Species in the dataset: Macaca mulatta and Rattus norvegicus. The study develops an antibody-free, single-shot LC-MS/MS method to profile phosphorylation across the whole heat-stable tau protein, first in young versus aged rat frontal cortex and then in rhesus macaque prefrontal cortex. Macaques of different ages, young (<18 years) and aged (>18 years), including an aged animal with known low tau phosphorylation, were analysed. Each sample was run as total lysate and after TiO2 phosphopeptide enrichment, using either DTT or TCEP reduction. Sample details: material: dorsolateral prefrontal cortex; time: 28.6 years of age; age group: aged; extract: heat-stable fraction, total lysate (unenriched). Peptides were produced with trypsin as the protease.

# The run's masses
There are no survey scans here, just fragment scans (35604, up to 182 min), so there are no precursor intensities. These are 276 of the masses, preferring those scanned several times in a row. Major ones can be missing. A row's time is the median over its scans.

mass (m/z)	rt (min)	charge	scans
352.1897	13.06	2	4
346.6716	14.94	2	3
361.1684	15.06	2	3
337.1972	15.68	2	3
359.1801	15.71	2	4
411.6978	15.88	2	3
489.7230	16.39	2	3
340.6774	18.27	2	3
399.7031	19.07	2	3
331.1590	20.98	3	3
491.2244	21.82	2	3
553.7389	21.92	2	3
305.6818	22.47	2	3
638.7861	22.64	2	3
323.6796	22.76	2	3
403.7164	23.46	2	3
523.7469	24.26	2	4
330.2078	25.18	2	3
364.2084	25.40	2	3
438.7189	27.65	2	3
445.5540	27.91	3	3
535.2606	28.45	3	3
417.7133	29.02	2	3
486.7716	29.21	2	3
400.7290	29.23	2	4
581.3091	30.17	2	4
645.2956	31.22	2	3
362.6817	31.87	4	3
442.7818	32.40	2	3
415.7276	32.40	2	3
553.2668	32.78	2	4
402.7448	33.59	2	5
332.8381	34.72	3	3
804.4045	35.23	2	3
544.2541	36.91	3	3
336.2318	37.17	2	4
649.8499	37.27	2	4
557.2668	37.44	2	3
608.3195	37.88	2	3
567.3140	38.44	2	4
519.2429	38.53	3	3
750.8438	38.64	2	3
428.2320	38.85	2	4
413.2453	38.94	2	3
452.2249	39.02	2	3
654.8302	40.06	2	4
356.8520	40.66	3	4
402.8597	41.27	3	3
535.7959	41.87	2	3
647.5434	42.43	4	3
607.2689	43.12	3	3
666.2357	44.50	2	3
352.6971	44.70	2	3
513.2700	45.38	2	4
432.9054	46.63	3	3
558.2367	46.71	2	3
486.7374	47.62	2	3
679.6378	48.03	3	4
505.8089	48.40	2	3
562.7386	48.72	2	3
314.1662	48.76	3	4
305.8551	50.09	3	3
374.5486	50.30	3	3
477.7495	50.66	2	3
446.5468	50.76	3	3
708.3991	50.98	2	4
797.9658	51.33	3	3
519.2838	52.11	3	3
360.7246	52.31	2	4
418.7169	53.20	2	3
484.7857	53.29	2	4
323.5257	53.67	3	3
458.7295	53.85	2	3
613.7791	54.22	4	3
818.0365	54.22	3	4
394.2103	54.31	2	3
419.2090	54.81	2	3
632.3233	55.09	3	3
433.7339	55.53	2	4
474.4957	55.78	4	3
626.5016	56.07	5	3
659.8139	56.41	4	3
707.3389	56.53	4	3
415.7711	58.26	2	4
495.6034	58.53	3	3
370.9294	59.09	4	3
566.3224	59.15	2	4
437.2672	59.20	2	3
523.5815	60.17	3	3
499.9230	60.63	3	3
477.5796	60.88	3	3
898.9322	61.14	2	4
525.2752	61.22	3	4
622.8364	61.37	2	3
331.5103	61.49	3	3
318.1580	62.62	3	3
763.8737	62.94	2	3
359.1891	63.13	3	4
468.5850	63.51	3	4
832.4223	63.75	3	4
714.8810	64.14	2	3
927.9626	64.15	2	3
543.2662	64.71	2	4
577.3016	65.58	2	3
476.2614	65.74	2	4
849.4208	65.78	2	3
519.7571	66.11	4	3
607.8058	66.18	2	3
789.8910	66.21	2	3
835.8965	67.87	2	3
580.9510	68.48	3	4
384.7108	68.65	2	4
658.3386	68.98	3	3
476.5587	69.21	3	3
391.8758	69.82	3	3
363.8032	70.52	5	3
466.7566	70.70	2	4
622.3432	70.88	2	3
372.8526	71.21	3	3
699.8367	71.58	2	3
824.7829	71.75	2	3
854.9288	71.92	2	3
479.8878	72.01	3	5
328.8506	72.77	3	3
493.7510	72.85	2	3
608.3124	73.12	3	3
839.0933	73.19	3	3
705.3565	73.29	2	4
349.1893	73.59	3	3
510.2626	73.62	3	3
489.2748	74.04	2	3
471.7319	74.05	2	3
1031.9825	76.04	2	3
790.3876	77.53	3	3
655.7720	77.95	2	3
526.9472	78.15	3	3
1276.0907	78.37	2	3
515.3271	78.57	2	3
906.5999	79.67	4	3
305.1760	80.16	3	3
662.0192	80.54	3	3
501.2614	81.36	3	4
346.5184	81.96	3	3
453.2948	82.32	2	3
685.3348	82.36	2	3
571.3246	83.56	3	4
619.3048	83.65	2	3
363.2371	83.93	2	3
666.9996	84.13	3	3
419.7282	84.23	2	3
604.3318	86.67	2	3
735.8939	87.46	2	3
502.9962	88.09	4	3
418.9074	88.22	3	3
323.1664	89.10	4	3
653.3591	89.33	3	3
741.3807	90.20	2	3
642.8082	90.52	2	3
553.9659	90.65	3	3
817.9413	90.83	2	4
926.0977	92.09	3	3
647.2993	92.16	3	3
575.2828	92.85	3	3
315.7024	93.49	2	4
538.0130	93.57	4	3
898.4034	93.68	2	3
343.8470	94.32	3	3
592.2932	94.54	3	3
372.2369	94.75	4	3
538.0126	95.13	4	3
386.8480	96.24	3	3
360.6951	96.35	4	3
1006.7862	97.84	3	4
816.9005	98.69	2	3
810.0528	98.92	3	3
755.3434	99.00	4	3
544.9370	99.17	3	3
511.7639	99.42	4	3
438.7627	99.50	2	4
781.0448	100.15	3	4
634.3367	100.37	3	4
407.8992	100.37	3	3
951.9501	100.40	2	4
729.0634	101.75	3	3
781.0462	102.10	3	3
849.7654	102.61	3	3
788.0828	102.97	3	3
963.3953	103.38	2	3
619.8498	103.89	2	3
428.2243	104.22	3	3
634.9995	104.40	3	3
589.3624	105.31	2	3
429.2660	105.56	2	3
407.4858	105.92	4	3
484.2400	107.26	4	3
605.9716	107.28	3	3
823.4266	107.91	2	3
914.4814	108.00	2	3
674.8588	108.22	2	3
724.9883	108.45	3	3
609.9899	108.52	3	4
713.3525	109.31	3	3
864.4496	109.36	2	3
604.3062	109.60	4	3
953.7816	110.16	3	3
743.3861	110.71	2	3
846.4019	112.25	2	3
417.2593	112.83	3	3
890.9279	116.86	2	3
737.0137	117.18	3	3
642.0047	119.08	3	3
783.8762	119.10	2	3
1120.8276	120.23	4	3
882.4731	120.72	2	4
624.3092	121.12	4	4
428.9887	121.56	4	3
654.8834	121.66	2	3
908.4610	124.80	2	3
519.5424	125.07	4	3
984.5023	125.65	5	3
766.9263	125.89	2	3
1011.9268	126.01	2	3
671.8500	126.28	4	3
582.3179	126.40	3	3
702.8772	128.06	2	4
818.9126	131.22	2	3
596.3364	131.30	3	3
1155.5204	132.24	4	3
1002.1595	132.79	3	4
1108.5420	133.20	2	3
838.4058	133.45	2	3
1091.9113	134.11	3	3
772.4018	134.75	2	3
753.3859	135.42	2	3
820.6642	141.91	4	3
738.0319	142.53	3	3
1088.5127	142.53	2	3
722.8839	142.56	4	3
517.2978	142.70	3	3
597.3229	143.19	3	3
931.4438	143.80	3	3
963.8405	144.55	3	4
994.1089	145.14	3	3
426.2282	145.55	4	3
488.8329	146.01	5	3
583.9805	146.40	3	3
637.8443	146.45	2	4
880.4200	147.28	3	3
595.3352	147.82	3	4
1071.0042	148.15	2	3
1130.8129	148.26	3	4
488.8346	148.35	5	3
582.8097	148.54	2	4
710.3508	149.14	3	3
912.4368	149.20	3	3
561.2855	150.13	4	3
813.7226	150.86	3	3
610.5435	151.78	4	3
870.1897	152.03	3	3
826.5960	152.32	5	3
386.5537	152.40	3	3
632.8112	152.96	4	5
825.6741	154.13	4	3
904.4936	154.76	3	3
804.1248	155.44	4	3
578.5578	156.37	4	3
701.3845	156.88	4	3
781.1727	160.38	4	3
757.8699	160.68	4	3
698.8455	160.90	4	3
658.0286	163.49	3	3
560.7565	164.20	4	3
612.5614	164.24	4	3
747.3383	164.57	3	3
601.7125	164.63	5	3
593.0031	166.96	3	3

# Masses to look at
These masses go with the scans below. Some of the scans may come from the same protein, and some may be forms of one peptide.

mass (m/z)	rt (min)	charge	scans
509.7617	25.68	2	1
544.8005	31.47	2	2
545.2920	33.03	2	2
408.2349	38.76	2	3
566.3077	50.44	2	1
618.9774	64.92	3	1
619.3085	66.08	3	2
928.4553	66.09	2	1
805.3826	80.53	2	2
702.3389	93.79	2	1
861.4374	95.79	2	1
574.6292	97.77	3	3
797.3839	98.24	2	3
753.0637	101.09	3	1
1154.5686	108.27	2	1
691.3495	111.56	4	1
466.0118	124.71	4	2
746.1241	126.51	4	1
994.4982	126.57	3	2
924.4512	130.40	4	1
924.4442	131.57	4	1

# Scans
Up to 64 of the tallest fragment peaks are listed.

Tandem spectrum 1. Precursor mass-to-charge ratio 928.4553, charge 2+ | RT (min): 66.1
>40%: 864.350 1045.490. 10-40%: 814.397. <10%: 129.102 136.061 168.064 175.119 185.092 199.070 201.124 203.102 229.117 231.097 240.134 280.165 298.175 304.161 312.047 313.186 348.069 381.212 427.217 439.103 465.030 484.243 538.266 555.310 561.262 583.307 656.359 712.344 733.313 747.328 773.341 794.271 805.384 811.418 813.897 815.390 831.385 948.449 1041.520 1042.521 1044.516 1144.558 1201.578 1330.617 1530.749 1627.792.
Putative peptide: VEPSLEGVPSKGN[+0.9840]QEER (confidence 0.95)
From: Ermin (ERMN, A0A1D5Q5I2)
Peak assignments: 175.119: y1 | 201.124: a2 | 229.117: b2 | 298.175: a3 | 304.161: y2 | 313.186: internal PSK | 427.217: internal EPSL | 484.243: internal PSLEG | 561.262: y4 | 583.307: internal PSLEGV | 712.344: b7 | 733.313: y6 | 805.384: y15-H2O++ | 811.418: b8 | 814.397: y15++ | 948.449: y8 | 1045.490: y9 | 1144.558: y10 | 1201.578: y11 | 1330.617: y12 | 1530.749: y14 | 1627.792: y15

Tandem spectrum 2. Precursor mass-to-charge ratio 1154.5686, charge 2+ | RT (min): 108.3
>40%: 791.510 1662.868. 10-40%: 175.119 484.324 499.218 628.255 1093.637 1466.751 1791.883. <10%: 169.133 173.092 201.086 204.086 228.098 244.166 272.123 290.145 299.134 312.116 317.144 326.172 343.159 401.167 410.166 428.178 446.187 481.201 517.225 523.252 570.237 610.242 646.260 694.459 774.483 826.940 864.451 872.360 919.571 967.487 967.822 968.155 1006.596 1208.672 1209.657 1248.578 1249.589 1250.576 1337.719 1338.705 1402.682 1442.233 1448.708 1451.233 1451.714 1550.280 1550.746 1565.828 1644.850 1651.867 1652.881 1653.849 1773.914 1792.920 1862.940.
Putative peptide: SGTAEAEPVEEDSSQPPLPLVR (confidence 0.99)
From: TP53-binding protein 1 (TP53BP1, H9EW55)
Peak assignments: 173.092: internal TA | 175.119: y1 | 201.086: internal AE | 228.098: b3-H2O | 272.123: internal AEA | 299.134: b4-H2O | 317.144: b4 | 326.172: internal EPV | 401.167: internal AEAE | 428.178: b5-H2O | 446.187: b5 | 484.324: y4 | 499.218: b6-H2O | 517.225: b6 | 570.237: internal PVEED | 628.255: b7-H2O | 646.260: b7 | 694.459: y6 | 774.483: y7-NH3 | 791.510: y7 | 919.571: y8 | 1006.596: y9 | 1093.637: y10 | 1208.672: y11 | 1337.719: y12 | 1466.751: y13 | 1565.828: y14 | 1644.850: y15-H2O | 1662.868: y15 | 1773.914: y16-H2O | 1791.883: y16 | 1862.940: y17

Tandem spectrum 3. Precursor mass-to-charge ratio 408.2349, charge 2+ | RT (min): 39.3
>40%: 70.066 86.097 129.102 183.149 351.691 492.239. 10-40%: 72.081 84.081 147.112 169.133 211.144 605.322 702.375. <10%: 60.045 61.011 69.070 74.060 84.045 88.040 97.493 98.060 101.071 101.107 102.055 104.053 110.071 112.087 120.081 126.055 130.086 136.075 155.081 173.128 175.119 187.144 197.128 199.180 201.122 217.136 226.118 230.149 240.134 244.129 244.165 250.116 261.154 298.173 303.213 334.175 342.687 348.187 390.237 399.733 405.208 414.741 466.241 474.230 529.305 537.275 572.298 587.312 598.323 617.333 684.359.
Putative peptide: IPLSGSNK (confidence 0.99)
From: Ermin (ERMN, A0A1D5Q5I2)
Peak assignments: 60.045: imm S | 70.066: imm P | 84.081: imm K-NH3 | 86.097: imm L/I | 101.107: imm K | 129.102: y1-H2O | 130.086: y1-NH3 | 147.112: y1 | 173.128: internal LS-CO | 183.149: a2 | 201.122: internal LS | 211.144: b2 | 244.129: y2-NH3 | 261.154: y2 | 298.173: internal PLS | 342.687: y7-H2O++ | 348.187: y3 | 351.691: y7++ | 405.208: y4 | 474.230: y5-H2O | 492.239: y5 | 587.312: y6-H2O | 605.322: y6 | 684.359: y7-H2O | 702.375: y7

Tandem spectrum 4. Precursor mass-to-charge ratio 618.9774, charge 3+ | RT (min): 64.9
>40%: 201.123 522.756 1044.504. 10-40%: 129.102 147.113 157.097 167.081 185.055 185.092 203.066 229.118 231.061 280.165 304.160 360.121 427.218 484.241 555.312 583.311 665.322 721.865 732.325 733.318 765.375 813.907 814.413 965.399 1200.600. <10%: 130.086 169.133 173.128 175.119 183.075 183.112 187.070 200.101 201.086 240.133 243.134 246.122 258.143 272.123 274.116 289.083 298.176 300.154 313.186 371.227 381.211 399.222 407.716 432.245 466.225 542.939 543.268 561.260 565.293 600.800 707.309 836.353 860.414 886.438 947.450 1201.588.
Against scan 1, the neutral mass is about 0.99 Da lighter. The peaks in common include that scan's b2, y1, y2 and y4. Moved by the same mass, divided by the ion's charge: that scan's y6 to 732.325, y8 to 947.450, y9 to 1044.504, y11 to 1200.600, y15++ to 813.907.
Putative peptide: VEPSLEGVPSKGNQEER (confidence 0.99)
From: Ermin (ERMN, A0A1D5Q5I2)
Peak assignments: 129.102: internal GV-CO | 157.097: internal GV | 167.081: internal PS-H2O | 175.119: y1 | 185.092: internal PS | 187.070: internal EG | 201.123: a2 | 229.118: b2 | 243.134: internal LE | 298.176: a3 | 300.154: internal LEG | 304.160: y2 | 313.186: internal PSK | 399.222: internal LEGV | 427.218: internal EPSL | 484.241: internal PSLEG | 522.756: y9++ | 542.939: y15+++ | 543.268: y15+++ M+1 | 561.260: y4 | 583.311: internal PSLEGV | 600.800: y11++ | 665.322: y12++ | 721.865: y13++ | 732.325: y6 | 765.375: y14++ | 813.907: y15++ | 814.413: y15++ M+1 | 860.414: y7 | 947.450: y8 | 1044.504: y9 | 1200.600: y11

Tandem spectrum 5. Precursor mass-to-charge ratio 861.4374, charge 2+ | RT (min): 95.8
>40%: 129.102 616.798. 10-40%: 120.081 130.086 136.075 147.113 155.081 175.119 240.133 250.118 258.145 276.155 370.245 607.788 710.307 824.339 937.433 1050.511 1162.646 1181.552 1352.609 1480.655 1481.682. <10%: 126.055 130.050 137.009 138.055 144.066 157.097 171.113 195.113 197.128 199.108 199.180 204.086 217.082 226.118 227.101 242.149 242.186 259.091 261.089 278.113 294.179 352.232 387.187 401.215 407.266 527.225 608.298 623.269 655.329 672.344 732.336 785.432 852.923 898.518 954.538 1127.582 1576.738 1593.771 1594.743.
Putative peptide: KLQGNMLLNSSMEEK (confidence 0.90)
From: Ermin (ERMN, A0A1D5Q5I2)
Peak assignments: 129.102: y1-H2O | 130.086: y1-NH3 | 147.113: y1 | 242.149: internal LQ | 242.186: b2 | 258.145: y2-H2O | 259.091: internal EE | 261.089: internal ME | 276.155: y2 | 352.232: b3-H2O | 370.245: b3 | 387.187: y3-H2O | 623.269: y5 | 655.329: b6-NH3 | 672.344: b6 | 710.307: y6 | 732.336: y13-NH3++ | 785.432: b7 | 824.339: y7 | 852.923: parent-NH3++ | 898.518: b8 | 937.433: y8 | 1050.511: y9 | 1181.552: y10 | 1352.609: y12 | 1576.738: y14-NH3 | 1593.771: y14

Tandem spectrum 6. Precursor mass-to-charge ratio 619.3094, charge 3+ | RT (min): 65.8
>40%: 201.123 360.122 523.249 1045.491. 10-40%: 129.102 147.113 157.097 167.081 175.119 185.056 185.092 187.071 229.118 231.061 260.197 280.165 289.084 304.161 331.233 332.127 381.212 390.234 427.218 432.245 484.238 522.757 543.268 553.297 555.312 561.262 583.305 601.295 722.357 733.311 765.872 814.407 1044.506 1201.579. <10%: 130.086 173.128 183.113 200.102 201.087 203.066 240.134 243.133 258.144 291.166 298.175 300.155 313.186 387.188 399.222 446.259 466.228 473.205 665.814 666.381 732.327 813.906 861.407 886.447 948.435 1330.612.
Same neutral mass as scan 1, in a different charge state and at about the same time. Recurring here: that scan's y1, y2, y4, y6, y8, y9, y11 and y12.
Putative peptide: VEPSLEGVPSKGN[+0.9840]QEER (confidence 0.95)
From: Ermin (ERMN, A0A1D5Q5I2)
Peak assignments: 129.102: internal GV-CO | 157.097: internal GV | 167.081: internal PS-H2O | 175.119: y1 | 185.092: internal PS | 187.071: internal EG | 201.123: a2 | 229.118: b2 | 243.133: internal LE | 298.175: a3 | 300.155: internal LEG | 304.161: y2 | 313.186: internal PSK | 387.188: internal SLEG | 399.222: internal LEGV | 427.218: internal EPSL | 484.238: internal PSLEG | 523.249: y9++ | 543.268: y15+++ | 553.297: b11-H2O++ | 561.262: y4 | 583.305: internal PSLEGV | 601.295: y11++ | 665.814: y12++ | 722.357: y13++ | 733.311: y6 | 765.872: y14++ | 861.407: y7 | 948.435: y8 | 1045.491: y9 | 1201.579: y11 | 1330.612: y12

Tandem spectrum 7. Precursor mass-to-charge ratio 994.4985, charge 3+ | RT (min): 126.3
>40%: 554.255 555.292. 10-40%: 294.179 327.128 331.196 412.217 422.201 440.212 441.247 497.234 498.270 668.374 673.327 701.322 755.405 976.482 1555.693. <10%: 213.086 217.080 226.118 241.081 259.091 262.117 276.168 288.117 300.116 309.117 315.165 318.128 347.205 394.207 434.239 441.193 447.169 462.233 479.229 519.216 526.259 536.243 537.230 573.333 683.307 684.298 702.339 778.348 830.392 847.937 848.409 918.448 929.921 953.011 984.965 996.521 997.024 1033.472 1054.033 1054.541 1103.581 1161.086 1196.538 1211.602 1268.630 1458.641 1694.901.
Putative peptide: TSEELTDVDSPLPHYRVEPSLEGVPSK (confidence 0.90)
From: Ermin (ERMN, A0A1D5Q5I2)
Peak assignments: 300.116: b3-H2O | 318.128: b3 | 331.196: y3 | 447.169: b4 | 847.937: y15++ | 953.011: y17++ | 996.521: y18++ | 997.024: y18++ M+1 | 1054.033: y19++ | 1103.581: y20++ | 1161.086: y21++ | 1211.602: y22++ | 1694.901: y15

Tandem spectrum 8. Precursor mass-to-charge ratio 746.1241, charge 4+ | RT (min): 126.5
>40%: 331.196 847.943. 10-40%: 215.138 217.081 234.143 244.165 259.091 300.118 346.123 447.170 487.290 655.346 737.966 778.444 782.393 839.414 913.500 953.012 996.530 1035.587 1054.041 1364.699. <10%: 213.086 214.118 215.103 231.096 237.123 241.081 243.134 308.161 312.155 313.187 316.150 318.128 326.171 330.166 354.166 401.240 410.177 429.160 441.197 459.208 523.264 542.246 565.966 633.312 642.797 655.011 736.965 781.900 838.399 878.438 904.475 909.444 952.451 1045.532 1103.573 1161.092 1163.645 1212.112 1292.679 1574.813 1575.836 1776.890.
The same neutral mass as scan 7, in a different charge state and at about the same time. Recurring here: that scan's b4, y3, y15++, y17++, y18++, y19++, y20++ and y21++.
Putative peptide: TSEELTDVDSPLPHYRVEPSLEGVPSK (confidence 0.98)
From: Ermin (ERMN, A0A1D5Q5I2)
Peak assignments: 215.103: internal DV | 215.138: internal LT | 217.081: internal SE | 231.096: internal EE-CO | 234.143: y2 | 241.081: internal EE-H2O | 243.134: internal EL | 259.091: internal EE | 300.118: b3-H2O | 308.161: internal VEP-H2O | 312.155: internal LTD-H2O | 313.187: y3-H2O | 316.150: internal TDV | 318.128: b3 | 326.171: internal VEP | 330.166: internal LTD | 331.196: y3 | 346.123: internal SEE | 429.160: b4-H2O | 447.170: b4 | 459.208: internal SEEL | 487.290: y5 | 542.246: b5-H2O | 782.393: internal PHYRVE | 847.943: y15++ | 904.475: y16++ | 913.500: y9 | 953.012: y17++ | 996.530: y18++ | 1045.532: y19-NH3++ | 1054.041: y19++ | 1103.573: y20++ | 1161.092: y21++

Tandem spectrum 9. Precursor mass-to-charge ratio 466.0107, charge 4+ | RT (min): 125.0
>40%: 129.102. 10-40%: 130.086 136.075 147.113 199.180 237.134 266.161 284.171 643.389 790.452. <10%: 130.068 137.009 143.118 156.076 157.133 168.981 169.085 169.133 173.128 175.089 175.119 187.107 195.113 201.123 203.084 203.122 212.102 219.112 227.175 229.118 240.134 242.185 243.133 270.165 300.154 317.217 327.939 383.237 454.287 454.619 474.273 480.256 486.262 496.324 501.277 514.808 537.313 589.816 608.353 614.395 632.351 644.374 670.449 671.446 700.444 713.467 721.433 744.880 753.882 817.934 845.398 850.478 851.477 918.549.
Putative peptide: ILKEN[+0.9840]SEQKFFIVHK (confidence 0.50); else ILKENSEQ[+0.9840]KFFIVHK (confidence 0.45)
From: Ermin (ERMN, A0A1D5Q5I2)
Peak assignments (best match): 129.102: y1-H2O | 130.086: y1-NH3 | 147.113: y1 | 169.133: b3-H2O++ | 199.180: a2 | 227.175: b2 | 266.161: y2-H2O | 284.171: y2 | 383.237: y3 | 496.324: y4 | 643.389: y5 | 744.880: y12-H2O++ | 753.882: y12++ | 790.452: y6 | 817.934: y13++ | 918.549: y7

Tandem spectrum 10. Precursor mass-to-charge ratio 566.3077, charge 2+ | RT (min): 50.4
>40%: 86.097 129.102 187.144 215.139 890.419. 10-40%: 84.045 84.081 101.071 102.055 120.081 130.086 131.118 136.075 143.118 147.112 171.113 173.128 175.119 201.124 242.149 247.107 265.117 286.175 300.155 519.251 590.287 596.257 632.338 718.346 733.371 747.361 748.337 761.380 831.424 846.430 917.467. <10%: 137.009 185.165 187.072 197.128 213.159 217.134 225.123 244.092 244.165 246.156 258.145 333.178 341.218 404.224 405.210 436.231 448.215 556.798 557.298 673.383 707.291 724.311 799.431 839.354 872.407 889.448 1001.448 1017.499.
Putative peptide: TLAVDQVNGSK (confidence 0.90)
From: Coiled-coil domain containing 92 (CCDC92, A0A5F7ZQS1)
Peak assignments: 84.045: imm Q-NH3 | 84.081: imm K-NH3 | 86.097: imm L/I | 101.071: imm Q | 129.102: y1-H2O | 130.086: y1-NH3 | 147.112: y1 | 187.144: a2 | 197.128: b2-H2O | 215.139: b2 | 286.175: b3 | 405.210: y4 | 557.298: parent-H2O++ | 632.338: y6 | 747.361: y7 | 846.430: y8 | 917.467: y9

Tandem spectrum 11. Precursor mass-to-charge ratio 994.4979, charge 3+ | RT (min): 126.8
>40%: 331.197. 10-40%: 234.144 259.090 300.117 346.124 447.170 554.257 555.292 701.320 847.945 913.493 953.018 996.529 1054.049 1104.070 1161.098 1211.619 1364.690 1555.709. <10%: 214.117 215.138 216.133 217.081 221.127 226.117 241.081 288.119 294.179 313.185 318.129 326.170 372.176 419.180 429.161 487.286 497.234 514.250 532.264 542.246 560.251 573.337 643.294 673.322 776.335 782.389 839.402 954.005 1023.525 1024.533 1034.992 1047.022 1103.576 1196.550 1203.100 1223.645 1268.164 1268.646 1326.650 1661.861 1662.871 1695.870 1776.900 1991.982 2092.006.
Same precursor as scan 7. The peaks in common include scan 7's y3, y15++, y17++, y18++, y19++, y20++, y21++ and y22++.
Putative peptide: TSEELTDVDSPLPHYRVEPSLEGVPSK (confidence 0.99)
From: Ermin (ERMN, A0A1D5Q5I2)
Peak assignments: 215.138: internal LT | 216.133: y2-H2O | 217.081: internal SE | 234.144: y2 | 241.081: internal EE-H2O | 259.090: internal EE | 300.117: b3-H2O | 313.185: y3-H2O | 318.129: b3 | 326.170: internal VEP | 331.197: y3 | 346.124: internal SEE | 372.176: internal EEL | 429.161: b4-H2O | 447.170: b4 | 487.286: y5 | 532.264: a5 | 542.246: b5-H2O | 560.251: b5 | 643.294: b6-H2O | 776.335: b7 | 782.389: internal PHYRVE | 847.945: y15++ | 913.493: y9 | 953.018: y17++ | 996.529: y18++ | 1024.533: y10-H2O | 1034.992: b18++ | 1054.049: y19++ | 1103.576: y20++ | 1104.070: y20++ M+1 | 1161.098: y21++ | 1203.100: y22-NH3++ | 1211.619: y22++ | 1268.164: y23++

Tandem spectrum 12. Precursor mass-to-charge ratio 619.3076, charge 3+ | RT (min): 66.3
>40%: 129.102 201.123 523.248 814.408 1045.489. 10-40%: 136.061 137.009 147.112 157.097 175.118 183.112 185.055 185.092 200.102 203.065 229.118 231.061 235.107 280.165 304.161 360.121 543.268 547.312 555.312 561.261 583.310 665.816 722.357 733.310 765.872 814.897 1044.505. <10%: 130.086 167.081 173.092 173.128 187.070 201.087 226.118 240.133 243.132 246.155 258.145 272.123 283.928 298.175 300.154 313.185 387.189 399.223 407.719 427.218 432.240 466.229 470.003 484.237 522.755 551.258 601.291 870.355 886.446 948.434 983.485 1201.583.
The same neutral mass as scan 1, in a different charge state and at about the same time. The peaks in common include that scan's b2, y1, y2, y4, y6, y8, y9 and y11.
Putative peptide: VEPSLEGVPSKGN[+0.9840]QEER (confidence 0.95)
From: Ermin (ERMN, A0A1D5Q5I2)
Peak assignments: 129.102: internal GV-CO | 157.097: internal GV | 167.081: internal PS-H2O | 175.118: y1 | 185.092: internal PS | 187.070: internal EG | 201.123: a2 | 229.118: b2 | 243.132: internal LE | 298.175: a3 | 300.154: internal LEG | 304.161: y2 | 313.185: internal PSK | 387.189: internal SLEG | 399.223: internal LEGV | 427.218: internal EPSL | 484.237: internal PSLEG | 523.248: y9++ | 543.268: y15+++ | 561.261: y4 | 583.310: internal PSLEGV | 601.291: y11++ | 665.816: y12++ | 722.357: y13++ | 733.310: y6 | 765.872: y14++ | 948.434: y8 | 1045.489: y9 | 1201.583: y11

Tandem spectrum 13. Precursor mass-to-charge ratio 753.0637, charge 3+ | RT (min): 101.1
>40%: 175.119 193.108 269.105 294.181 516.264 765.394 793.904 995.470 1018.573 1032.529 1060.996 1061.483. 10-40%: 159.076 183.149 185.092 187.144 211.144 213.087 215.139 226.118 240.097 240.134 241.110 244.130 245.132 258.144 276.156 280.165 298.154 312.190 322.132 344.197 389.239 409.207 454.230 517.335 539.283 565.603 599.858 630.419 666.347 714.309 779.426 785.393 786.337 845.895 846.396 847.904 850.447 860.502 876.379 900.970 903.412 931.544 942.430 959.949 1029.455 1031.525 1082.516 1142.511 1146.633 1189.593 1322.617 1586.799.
Putative peptide: TGSPLTIGPGNDQSATEIKIEK picked at isotope +1 (confidence 0.99)
From: SH3-containing GRB2-like protein 3-interacting protein 1 (SGIP1, F7HM60)
Peak assignments: 159.076: b2 | 258.144: y2-H2O | 276.156: y2 | 294.181: internal PLT-H2O | 312.190: internal PLT | 389.239: y3 | 517.335: y4 | 539.283: b6-H2O | 630.419: y5 | 765.394: y14++ | 785.393: y15-NH3++ | 793.904: y15++ | 850.447: y16++ | 860.502: y7 | 900.970: y17++ | 931.544: y8 | 1018.573: y9 | 1146.633: y10 | 1586.799: y15

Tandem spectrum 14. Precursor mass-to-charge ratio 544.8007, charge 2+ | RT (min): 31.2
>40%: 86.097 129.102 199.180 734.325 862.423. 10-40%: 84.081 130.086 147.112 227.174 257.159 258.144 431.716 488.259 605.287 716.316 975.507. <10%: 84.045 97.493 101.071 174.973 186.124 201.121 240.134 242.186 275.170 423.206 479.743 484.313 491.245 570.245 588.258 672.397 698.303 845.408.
Putative peptide: ILKENSEQK (confidence 0.99)
From: Ermin (ERMN, A0A1D5Q5I2)
Peak assignments: 84.045: imm E-H2O | 84.081: imm K-NH3 | 86.097: imm L/I | 101.071: imm Q | 129.102: y1-H2O | 130.086: y1-NH3 | 147.112: y1 | 199.180: a2 | 227.174: b2 | 242.186: internal LK | 257.159: y2-H2O | 258.144: y2-NH3 | 275.170: y2 | 423.206: y7-NH3++ | 431.716: y7++ | 479.743: y8-NH3++ | 484.313: b4 | 488.259: y8++ | 491.245: y4 | 588.258: y5-NH3 | 605.287: y5 | 716.316: y6-H2O | 734.325: y6 | 862.423: y7 | 975.507: y8

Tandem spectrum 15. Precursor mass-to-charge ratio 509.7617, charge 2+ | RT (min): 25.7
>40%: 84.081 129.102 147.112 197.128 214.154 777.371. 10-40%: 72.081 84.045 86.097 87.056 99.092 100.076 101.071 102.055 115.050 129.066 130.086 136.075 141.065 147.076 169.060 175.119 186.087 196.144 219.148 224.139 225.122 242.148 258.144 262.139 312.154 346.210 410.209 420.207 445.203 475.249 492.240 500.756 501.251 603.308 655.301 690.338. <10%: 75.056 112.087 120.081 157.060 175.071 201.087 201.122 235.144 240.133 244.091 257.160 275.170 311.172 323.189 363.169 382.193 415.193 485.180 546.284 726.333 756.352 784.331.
Putative peptide: QLSSGAEAQK (confidence 0.99)
From: TP53-binding protein 1 (TP53BP1, H9EW55)
Peak assignments: 84.045: imm E-H2O | 84.081: imm K-NH3 | 86.097: imm L/I | 101.071: a1 | 102.055: imm E | 129.066: internal GA | 129.102: y1-H2O | 130.086: y1-NH3 | 147.076: internal SS-CO | 147.112: y1 | 157.060: internal SS-H2O | 175.071: internal SS | 201.087: internal AE | 201.122: internal LS | 214.154: a2 | 224.139: b2-H2O | 225.122: b2-NH3 | 242.148: b2 | 257.160: y2-H2O | 258.144: y2-NH3 | 275.170: y2 | 311.172: b3-H2O | 312.154: b3-NH3 | 346.210: y3 | 475.249: y4 | 500.756: parent-H2O++ | 501.251: parent-NH3++ | 546.284: y5 | 603.308: y6 | 655.301: b7-H2O | 690.338: y7 | 726.333: b8-H2O | 777.371: y8

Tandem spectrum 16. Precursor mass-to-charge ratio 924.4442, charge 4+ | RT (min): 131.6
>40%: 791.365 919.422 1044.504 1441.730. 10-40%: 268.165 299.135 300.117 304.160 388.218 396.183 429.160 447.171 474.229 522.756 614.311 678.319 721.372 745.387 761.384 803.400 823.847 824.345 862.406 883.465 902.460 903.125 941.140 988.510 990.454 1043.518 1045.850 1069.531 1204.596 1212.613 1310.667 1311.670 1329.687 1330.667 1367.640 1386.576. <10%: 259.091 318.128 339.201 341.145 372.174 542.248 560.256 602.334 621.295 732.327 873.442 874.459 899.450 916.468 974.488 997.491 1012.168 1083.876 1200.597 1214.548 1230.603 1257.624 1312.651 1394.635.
Against scan 7, this peptide measures about 713.27 Da heavier. Recurring here: that scan's b3 and b4. Moved by the same mass, divided by the ion's charge: scan 7's y15++ to 1204.596 (y21++ here).
Putative peptide: TSEELTDVDSPLPHYRVEPSLEGVPSKGNQEER (confidence 0.90)
From: Ermin (ERMN, A0A1D5Q5I2)
Peak assignments: 300.117: b3-H2O | 304.160: y2 | 318.128: b3 | 372.174: internal EEL | 429.160: b4-H2O | 447.171: b4 | 474.229: y8++ | 522.756: y9++ | 542.248: b5-H2O | 560.256: b5 | 732.327: y6 | 803.400: y21+++ | 873.442: y23+++ | 902.460: y24+++ | 997.491: y18-NH3++ | 1012.168: y27+++ | 1044.504: y9 | 1045.850: y28+++ | 1200.597: y11 | 1204.596: y21++

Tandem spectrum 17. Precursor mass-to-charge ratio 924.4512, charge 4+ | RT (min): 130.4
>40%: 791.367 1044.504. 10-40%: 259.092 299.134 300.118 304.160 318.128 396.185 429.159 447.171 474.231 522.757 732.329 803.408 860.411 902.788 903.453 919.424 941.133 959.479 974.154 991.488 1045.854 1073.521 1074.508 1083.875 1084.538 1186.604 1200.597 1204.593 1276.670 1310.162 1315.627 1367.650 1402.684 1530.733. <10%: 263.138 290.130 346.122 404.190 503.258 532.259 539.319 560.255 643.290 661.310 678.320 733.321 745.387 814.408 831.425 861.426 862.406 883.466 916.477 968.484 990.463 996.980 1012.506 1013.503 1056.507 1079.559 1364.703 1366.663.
Same precursor as scan 16. Recurring here: scan 16's y6, y8++, y9, y9++, y11, y21++, y21+++ and y28+++.
Putative peptide: TSEELTDVDSPLPHYRVEPSLEGVPSKGNQEER (confidence 0.90)
From: Ermin (ERMN, A0A1D5Q5I2)
Peak assignments: 259.092: internal EE | 290.130: a3 | 300.118: b3-H2O | 304.160: y2 | 318.128: b3 | 346.122: internal SEE | 429.159: b4-H2O | 447.171: b4 | 474.231: y8++ | 522.757: y9++ | 532.259: a5 | 560.255: b5 | 643.290: b6-H2O | 661.310: b6 | 732.329: y6 | 803.408: y21+++ | 860.411: y7 | 1044.504: y9 | 1045.854: y28+++ | 1074.508: b19-H2O++ | 1200.597: y11 | 1204.593: y21++

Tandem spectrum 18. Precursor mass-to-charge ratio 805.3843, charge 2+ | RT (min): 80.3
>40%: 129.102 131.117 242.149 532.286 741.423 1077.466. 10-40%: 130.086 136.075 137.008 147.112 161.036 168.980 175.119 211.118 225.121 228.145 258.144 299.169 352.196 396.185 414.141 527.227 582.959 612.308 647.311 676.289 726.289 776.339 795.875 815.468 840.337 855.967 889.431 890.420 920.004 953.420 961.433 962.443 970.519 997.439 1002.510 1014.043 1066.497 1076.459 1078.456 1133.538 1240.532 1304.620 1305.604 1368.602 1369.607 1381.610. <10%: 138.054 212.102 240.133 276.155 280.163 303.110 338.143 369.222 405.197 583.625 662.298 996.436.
Putative peptide: LQGNMLLNSSM[+15.9949]EEK (confidence 0.99)
From: Ermin (ERMN, A0A1D5Q5I2)
Peak assignments: 129.102: y1-H2O | 130.086: y1-NH3 | 147.112: y1 | 225.121: b2-NH3 | 242.149: b2 | 258.144: y2-H2O | 276.155: y2 | 299.169: b3 | 303.110: internal GNM | 396.185: b4-NH3 | 405.197: y3 | 527.227: b5-NH3 | 662.298: y6-CH4SO | 676.289: y12-NH3++ | 726.289: y6 | 776.339: y7-CH4SO | 840.337: y7 | 953.420: y8 | 1002.510: y9-CH4SO | 1066.497: y9 | 1133.538: y10-CH4SO | 1368.602: y12 | 1369.607: y12 M+1
Probable second peptide in the scan: ARPATDSFDDYPPR/2 at m/z 804.38, with 175.119: y1 | 228.145: b2 | 369.222: y3 | 532.286: y4 | 612.308: b6 | 647.311: y5 | 961.433: b9 | 996.436: y8 | 1076.459: b10

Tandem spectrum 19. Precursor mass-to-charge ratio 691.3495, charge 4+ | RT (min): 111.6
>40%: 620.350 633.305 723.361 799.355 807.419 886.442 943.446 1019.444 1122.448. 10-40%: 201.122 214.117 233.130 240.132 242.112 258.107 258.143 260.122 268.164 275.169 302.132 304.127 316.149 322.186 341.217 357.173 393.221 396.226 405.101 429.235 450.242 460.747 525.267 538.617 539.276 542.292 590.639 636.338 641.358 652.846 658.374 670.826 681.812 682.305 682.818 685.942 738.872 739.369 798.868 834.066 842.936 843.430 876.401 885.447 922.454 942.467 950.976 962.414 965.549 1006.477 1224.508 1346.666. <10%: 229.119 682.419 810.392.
Putative peptide: TSSVLGMSVESAPAVEEEKGEELKQK (confidence 0.60)
From: TP53-binding protein 1 (TP53BP1, H9EW55), if the peptide is right
Peak assignments: 240.132: internal APA | 258.107: b3-H2O | 258.143: y2-NH3 | 268.164: internal PAV | 275.169: y2 | 316.149: internal SVE | 357.173: b4-H2O | 538.617: y14+++ | 723.361: y12++ | 807.419: y14++ | 842.936: y15++ | 886.442: y16++ | 942.467: y17-NH3++ | 950.976: y17++ | 1346.666: y11

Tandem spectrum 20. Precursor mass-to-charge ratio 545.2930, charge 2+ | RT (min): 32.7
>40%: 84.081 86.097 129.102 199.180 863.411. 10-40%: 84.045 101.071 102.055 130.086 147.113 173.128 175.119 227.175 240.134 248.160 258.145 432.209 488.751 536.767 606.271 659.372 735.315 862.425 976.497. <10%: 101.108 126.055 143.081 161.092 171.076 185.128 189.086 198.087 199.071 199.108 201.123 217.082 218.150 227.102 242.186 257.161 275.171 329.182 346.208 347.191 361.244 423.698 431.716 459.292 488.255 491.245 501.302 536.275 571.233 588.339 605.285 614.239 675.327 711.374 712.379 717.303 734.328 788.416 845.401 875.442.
Against scan 14, this peptide measures about 0.98 Da heavier. Shared peaks include that scan's b2, y1, y2 and y4. Moved by the same mass, divided by the ion's charge: that scan's y5 to 606.271, y6 to 735.315, y7 to 863.411, y7++ to 432.209, y8 to 976.497.
Putative peptide: ILKEN[+0.9840]SEQK (confidence 0.98)
From: Ermin (ERMN, A0A1D5Q5I2)
Peak assignments: 84.045: imm E-H2O | 84.081: imm K-NH3 | 86.097: imm L/I | 101.071: imm Q | 101.108: imm K | 102.055: imm E | 129.102: y1-H2O | 130.086: y1-NH3 | 147.113: y1 | 189.086: internal SE-CO | 199.071: internal SE-H2O | 199.180: a2 | 217.082: internal SE | 227.175: b2 | 242.186: internal LK | 257.161: y2-H2O | 258.145: y2-NH3 | 275.171: y2 | 423.698: y7-NH3++ | 432.209: y7++ | 488.751: y8++ | 491.245: y4 | 606.271: y5 | 717.303: y6-H2O | 735.315: y6 | 845.401: y7-H2O | 863.411: y7 | 976.497: y8

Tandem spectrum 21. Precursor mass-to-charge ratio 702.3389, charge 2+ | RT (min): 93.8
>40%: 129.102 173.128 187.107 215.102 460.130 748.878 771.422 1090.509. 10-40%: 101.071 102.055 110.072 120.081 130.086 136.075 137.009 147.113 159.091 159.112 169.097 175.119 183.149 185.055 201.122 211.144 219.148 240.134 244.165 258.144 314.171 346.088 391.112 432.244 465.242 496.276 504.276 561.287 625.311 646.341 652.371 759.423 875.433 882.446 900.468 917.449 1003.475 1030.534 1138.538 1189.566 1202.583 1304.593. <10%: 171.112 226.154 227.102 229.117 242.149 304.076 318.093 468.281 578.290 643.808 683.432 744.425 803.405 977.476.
Putative peptide: VDVSCEPLEGVEK (confidence 0.99)
From: TP53-binding protein 1 (TP53BP1, H9EW55)
Peak assignments: 102.055: imm E | 129.102: y1-H2O | 130.086: y1-NH3 | 147.113: y1 | 187.107: a2 | 215.102: b2 | 258.144: y2-H2O | 314.171: b3 | 432.244: y4 | 496.276: internal PLEGV | 561.287: y5 | 771.422: y7 | 900.468: y8 | 1003.475: y9 | 1090.509: y10 | 1189.566: y11 | 1304.593: y12

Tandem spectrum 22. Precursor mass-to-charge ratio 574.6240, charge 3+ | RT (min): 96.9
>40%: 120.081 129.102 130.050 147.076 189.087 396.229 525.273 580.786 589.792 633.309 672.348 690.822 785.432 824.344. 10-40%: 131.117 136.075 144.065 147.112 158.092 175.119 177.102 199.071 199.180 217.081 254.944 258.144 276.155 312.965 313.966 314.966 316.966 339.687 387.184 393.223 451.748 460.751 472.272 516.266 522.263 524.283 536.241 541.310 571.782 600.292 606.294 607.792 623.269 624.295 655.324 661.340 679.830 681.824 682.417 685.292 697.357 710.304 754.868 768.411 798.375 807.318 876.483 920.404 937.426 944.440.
Same neutral mass as scan 5, in a different charge state. Shared peaks include scan 5's b6, b7, y1, y2, y5, y6, y7 and y8.
Putative peptide: KLQGNMLLNSSMEEK (confidence 0.99)
From: Ermin (ERMN, A0A1D5Q5I2)
Peak assignments: 129.102: y1-H2O | 147.112: y1 | 258.144: y2-H2O | 276.155: y2 | 387.184: y3-H2O | 393.223: b7++ | 524.283: b5-NH3 | 536.241: y4 | 541.310: b5 | 623.269: y5 | 655.324: b6-NH3 | 672.348: b6 | 710.304: y6 | 768.411: b7-NH3 | 785.432: b7 | 807.318: y7-NH3 | 824.344: y7 | 920.404: y8-NH3 | 937.426: y8

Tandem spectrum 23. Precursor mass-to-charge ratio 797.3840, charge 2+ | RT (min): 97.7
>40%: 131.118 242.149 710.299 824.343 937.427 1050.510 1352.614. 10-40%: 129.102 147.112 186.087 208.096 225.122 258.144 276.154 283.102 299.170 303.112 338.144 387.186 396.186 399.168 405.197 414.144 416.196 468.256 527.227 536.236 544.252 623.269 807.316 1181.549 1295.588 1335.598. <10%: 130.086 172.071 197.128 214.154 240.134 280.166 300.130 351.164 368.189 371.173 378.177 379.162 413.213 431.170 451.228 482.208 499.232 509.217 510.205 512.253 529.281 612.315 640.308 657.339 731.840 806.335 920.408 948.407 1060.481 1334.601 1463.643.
Against scan 18, this peptide measures about 16.00 Da lighter. The peaks in common include scan 18's b2, b3, y1, y2 and y3. Moved by the same mass: scan 18's y6 to 710.299, y7 to 824.343, y8 to 937.427, y9 to 1050.510, y12 to 1352.614.
Putative peptide: LQGNMLLNSSMEEK (confidence 0.99)
From: Ermin (ERMN, A0A1D5Q5I2)
Peak assignments: 129.102: y1-H2O | 130.086: y1-NH3 | 147.112: y1 | 172.071: internal GN | 186.087: internal QG | 214.154: a2 | 225.122: b2-NH3 | 242.149: b2 | 258.144: y2-H2O | 276.154: y2 | 299.170: b3 | 300.130: internal QGN | 303.112: internal GNM | 387.186: y3-H2O | 396.186: b4-NH3 | 405.197: y3 | 413.213: b4 | 416.196: internal GNML | 431.170: internal QGNM | 527.227: b5-NH3 | 536.236: y4 | 544.252: b5 | 623.269: y5 | 640.308: b6-NH3 | 657.339: b6 | 710.299: y6 | 731.840: y13-H2O++ | 806.335: y7-H2O | 807.316: y7-NH3 | 824.343: y7 | 920.408: y8-NH3 | 937.427: y8 | 1050.510: y9 | 1181.549: y10 | 1295.588: y11 | 1334.601: y12-H2O | 1335.598: y12-NH3 | 1352.614: y12 | 1463.643: y13-NH3

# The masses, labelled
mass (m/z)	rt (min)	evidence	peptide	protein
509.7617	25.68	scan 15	QLSSGAEAQK	TP53BP1
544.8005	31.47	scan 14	ILKENSEQK	ERMN
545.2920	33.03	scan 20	ILKEN[+0.9840]SEQK	ERMN
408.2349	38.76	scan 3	IPLSGSNK	ERMN
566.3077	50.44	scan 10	TLAVDQVNGSK	CCDC92
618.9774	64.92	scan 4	VEPSLEGVPSKGNQEER	ERMN
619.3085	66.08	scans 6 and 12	VEPSLEGVPSKGN[+0.9840]QEER	ERMN
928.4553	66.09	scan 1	VEPSLEGVPSKGN[+0.9840]QEER	ERMN
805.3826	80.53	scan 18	LQGNMLLNSSM[+15.9949]EEK	ERMN
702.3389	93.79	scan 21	VDVSCEPLEGVEK	TP53BP1
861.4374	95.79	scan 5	KLQGNMLLNSSMEEK	ERMN
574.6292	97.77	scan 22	KLQGNMLLNSSMEEK	ERMN
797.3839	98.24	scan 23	LQGNMLLNSSMEEK	ERMN
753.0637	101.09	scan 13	TGSPLTIGPGNDQSATEIKIEK picked at isotope +1	SGIP1
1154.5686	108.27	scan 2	SGTAEAEPVEEDSSQPPLPLVR	TP53BP1
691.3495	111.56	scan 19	TSSVLGMSVESAPAVEEEKGEELKQK (uncertain)	TP53BP1, if the peptide is right
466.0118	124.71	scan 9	ILKEN[+0.9840]SEQKFFIVHK (site uncertain)	ERMN
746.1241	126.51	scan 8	TSEELTDVDSPLPHYRVEPSLEGVPSK	ERMN
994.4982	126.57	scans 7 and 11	TSEELTDVDSPLPHYRVEPSLEGVPSK	ERMN
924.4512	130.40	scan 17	TSEELTDVDSPLPHYRVEPSLEGVPSKGNQEER	ERMN
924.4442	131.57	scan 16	TSEELTDVDSPLPHYRVEPSLEGVPSKGNQEER	ERMN

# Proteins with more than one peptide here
- Scans 1, 3, 4, 5, 6, 7, 8, 9, 11, 12, 14, 16, 17, 18, 20, 22 and 23: 8 peptides of Ermin (ERMN, A0A1D5Q5I2). These scans cover residues 65-97, 99-128 and 154-161 of its 320 residues.
- Scans 2, 15 and 21: 3 peptides of TP53-binding protein 1 (TP53BP1, H9EW55). These scans cover residues 773-785, 823-844 and 879-888 of its 1977 residues. Scan 19 may belong here too.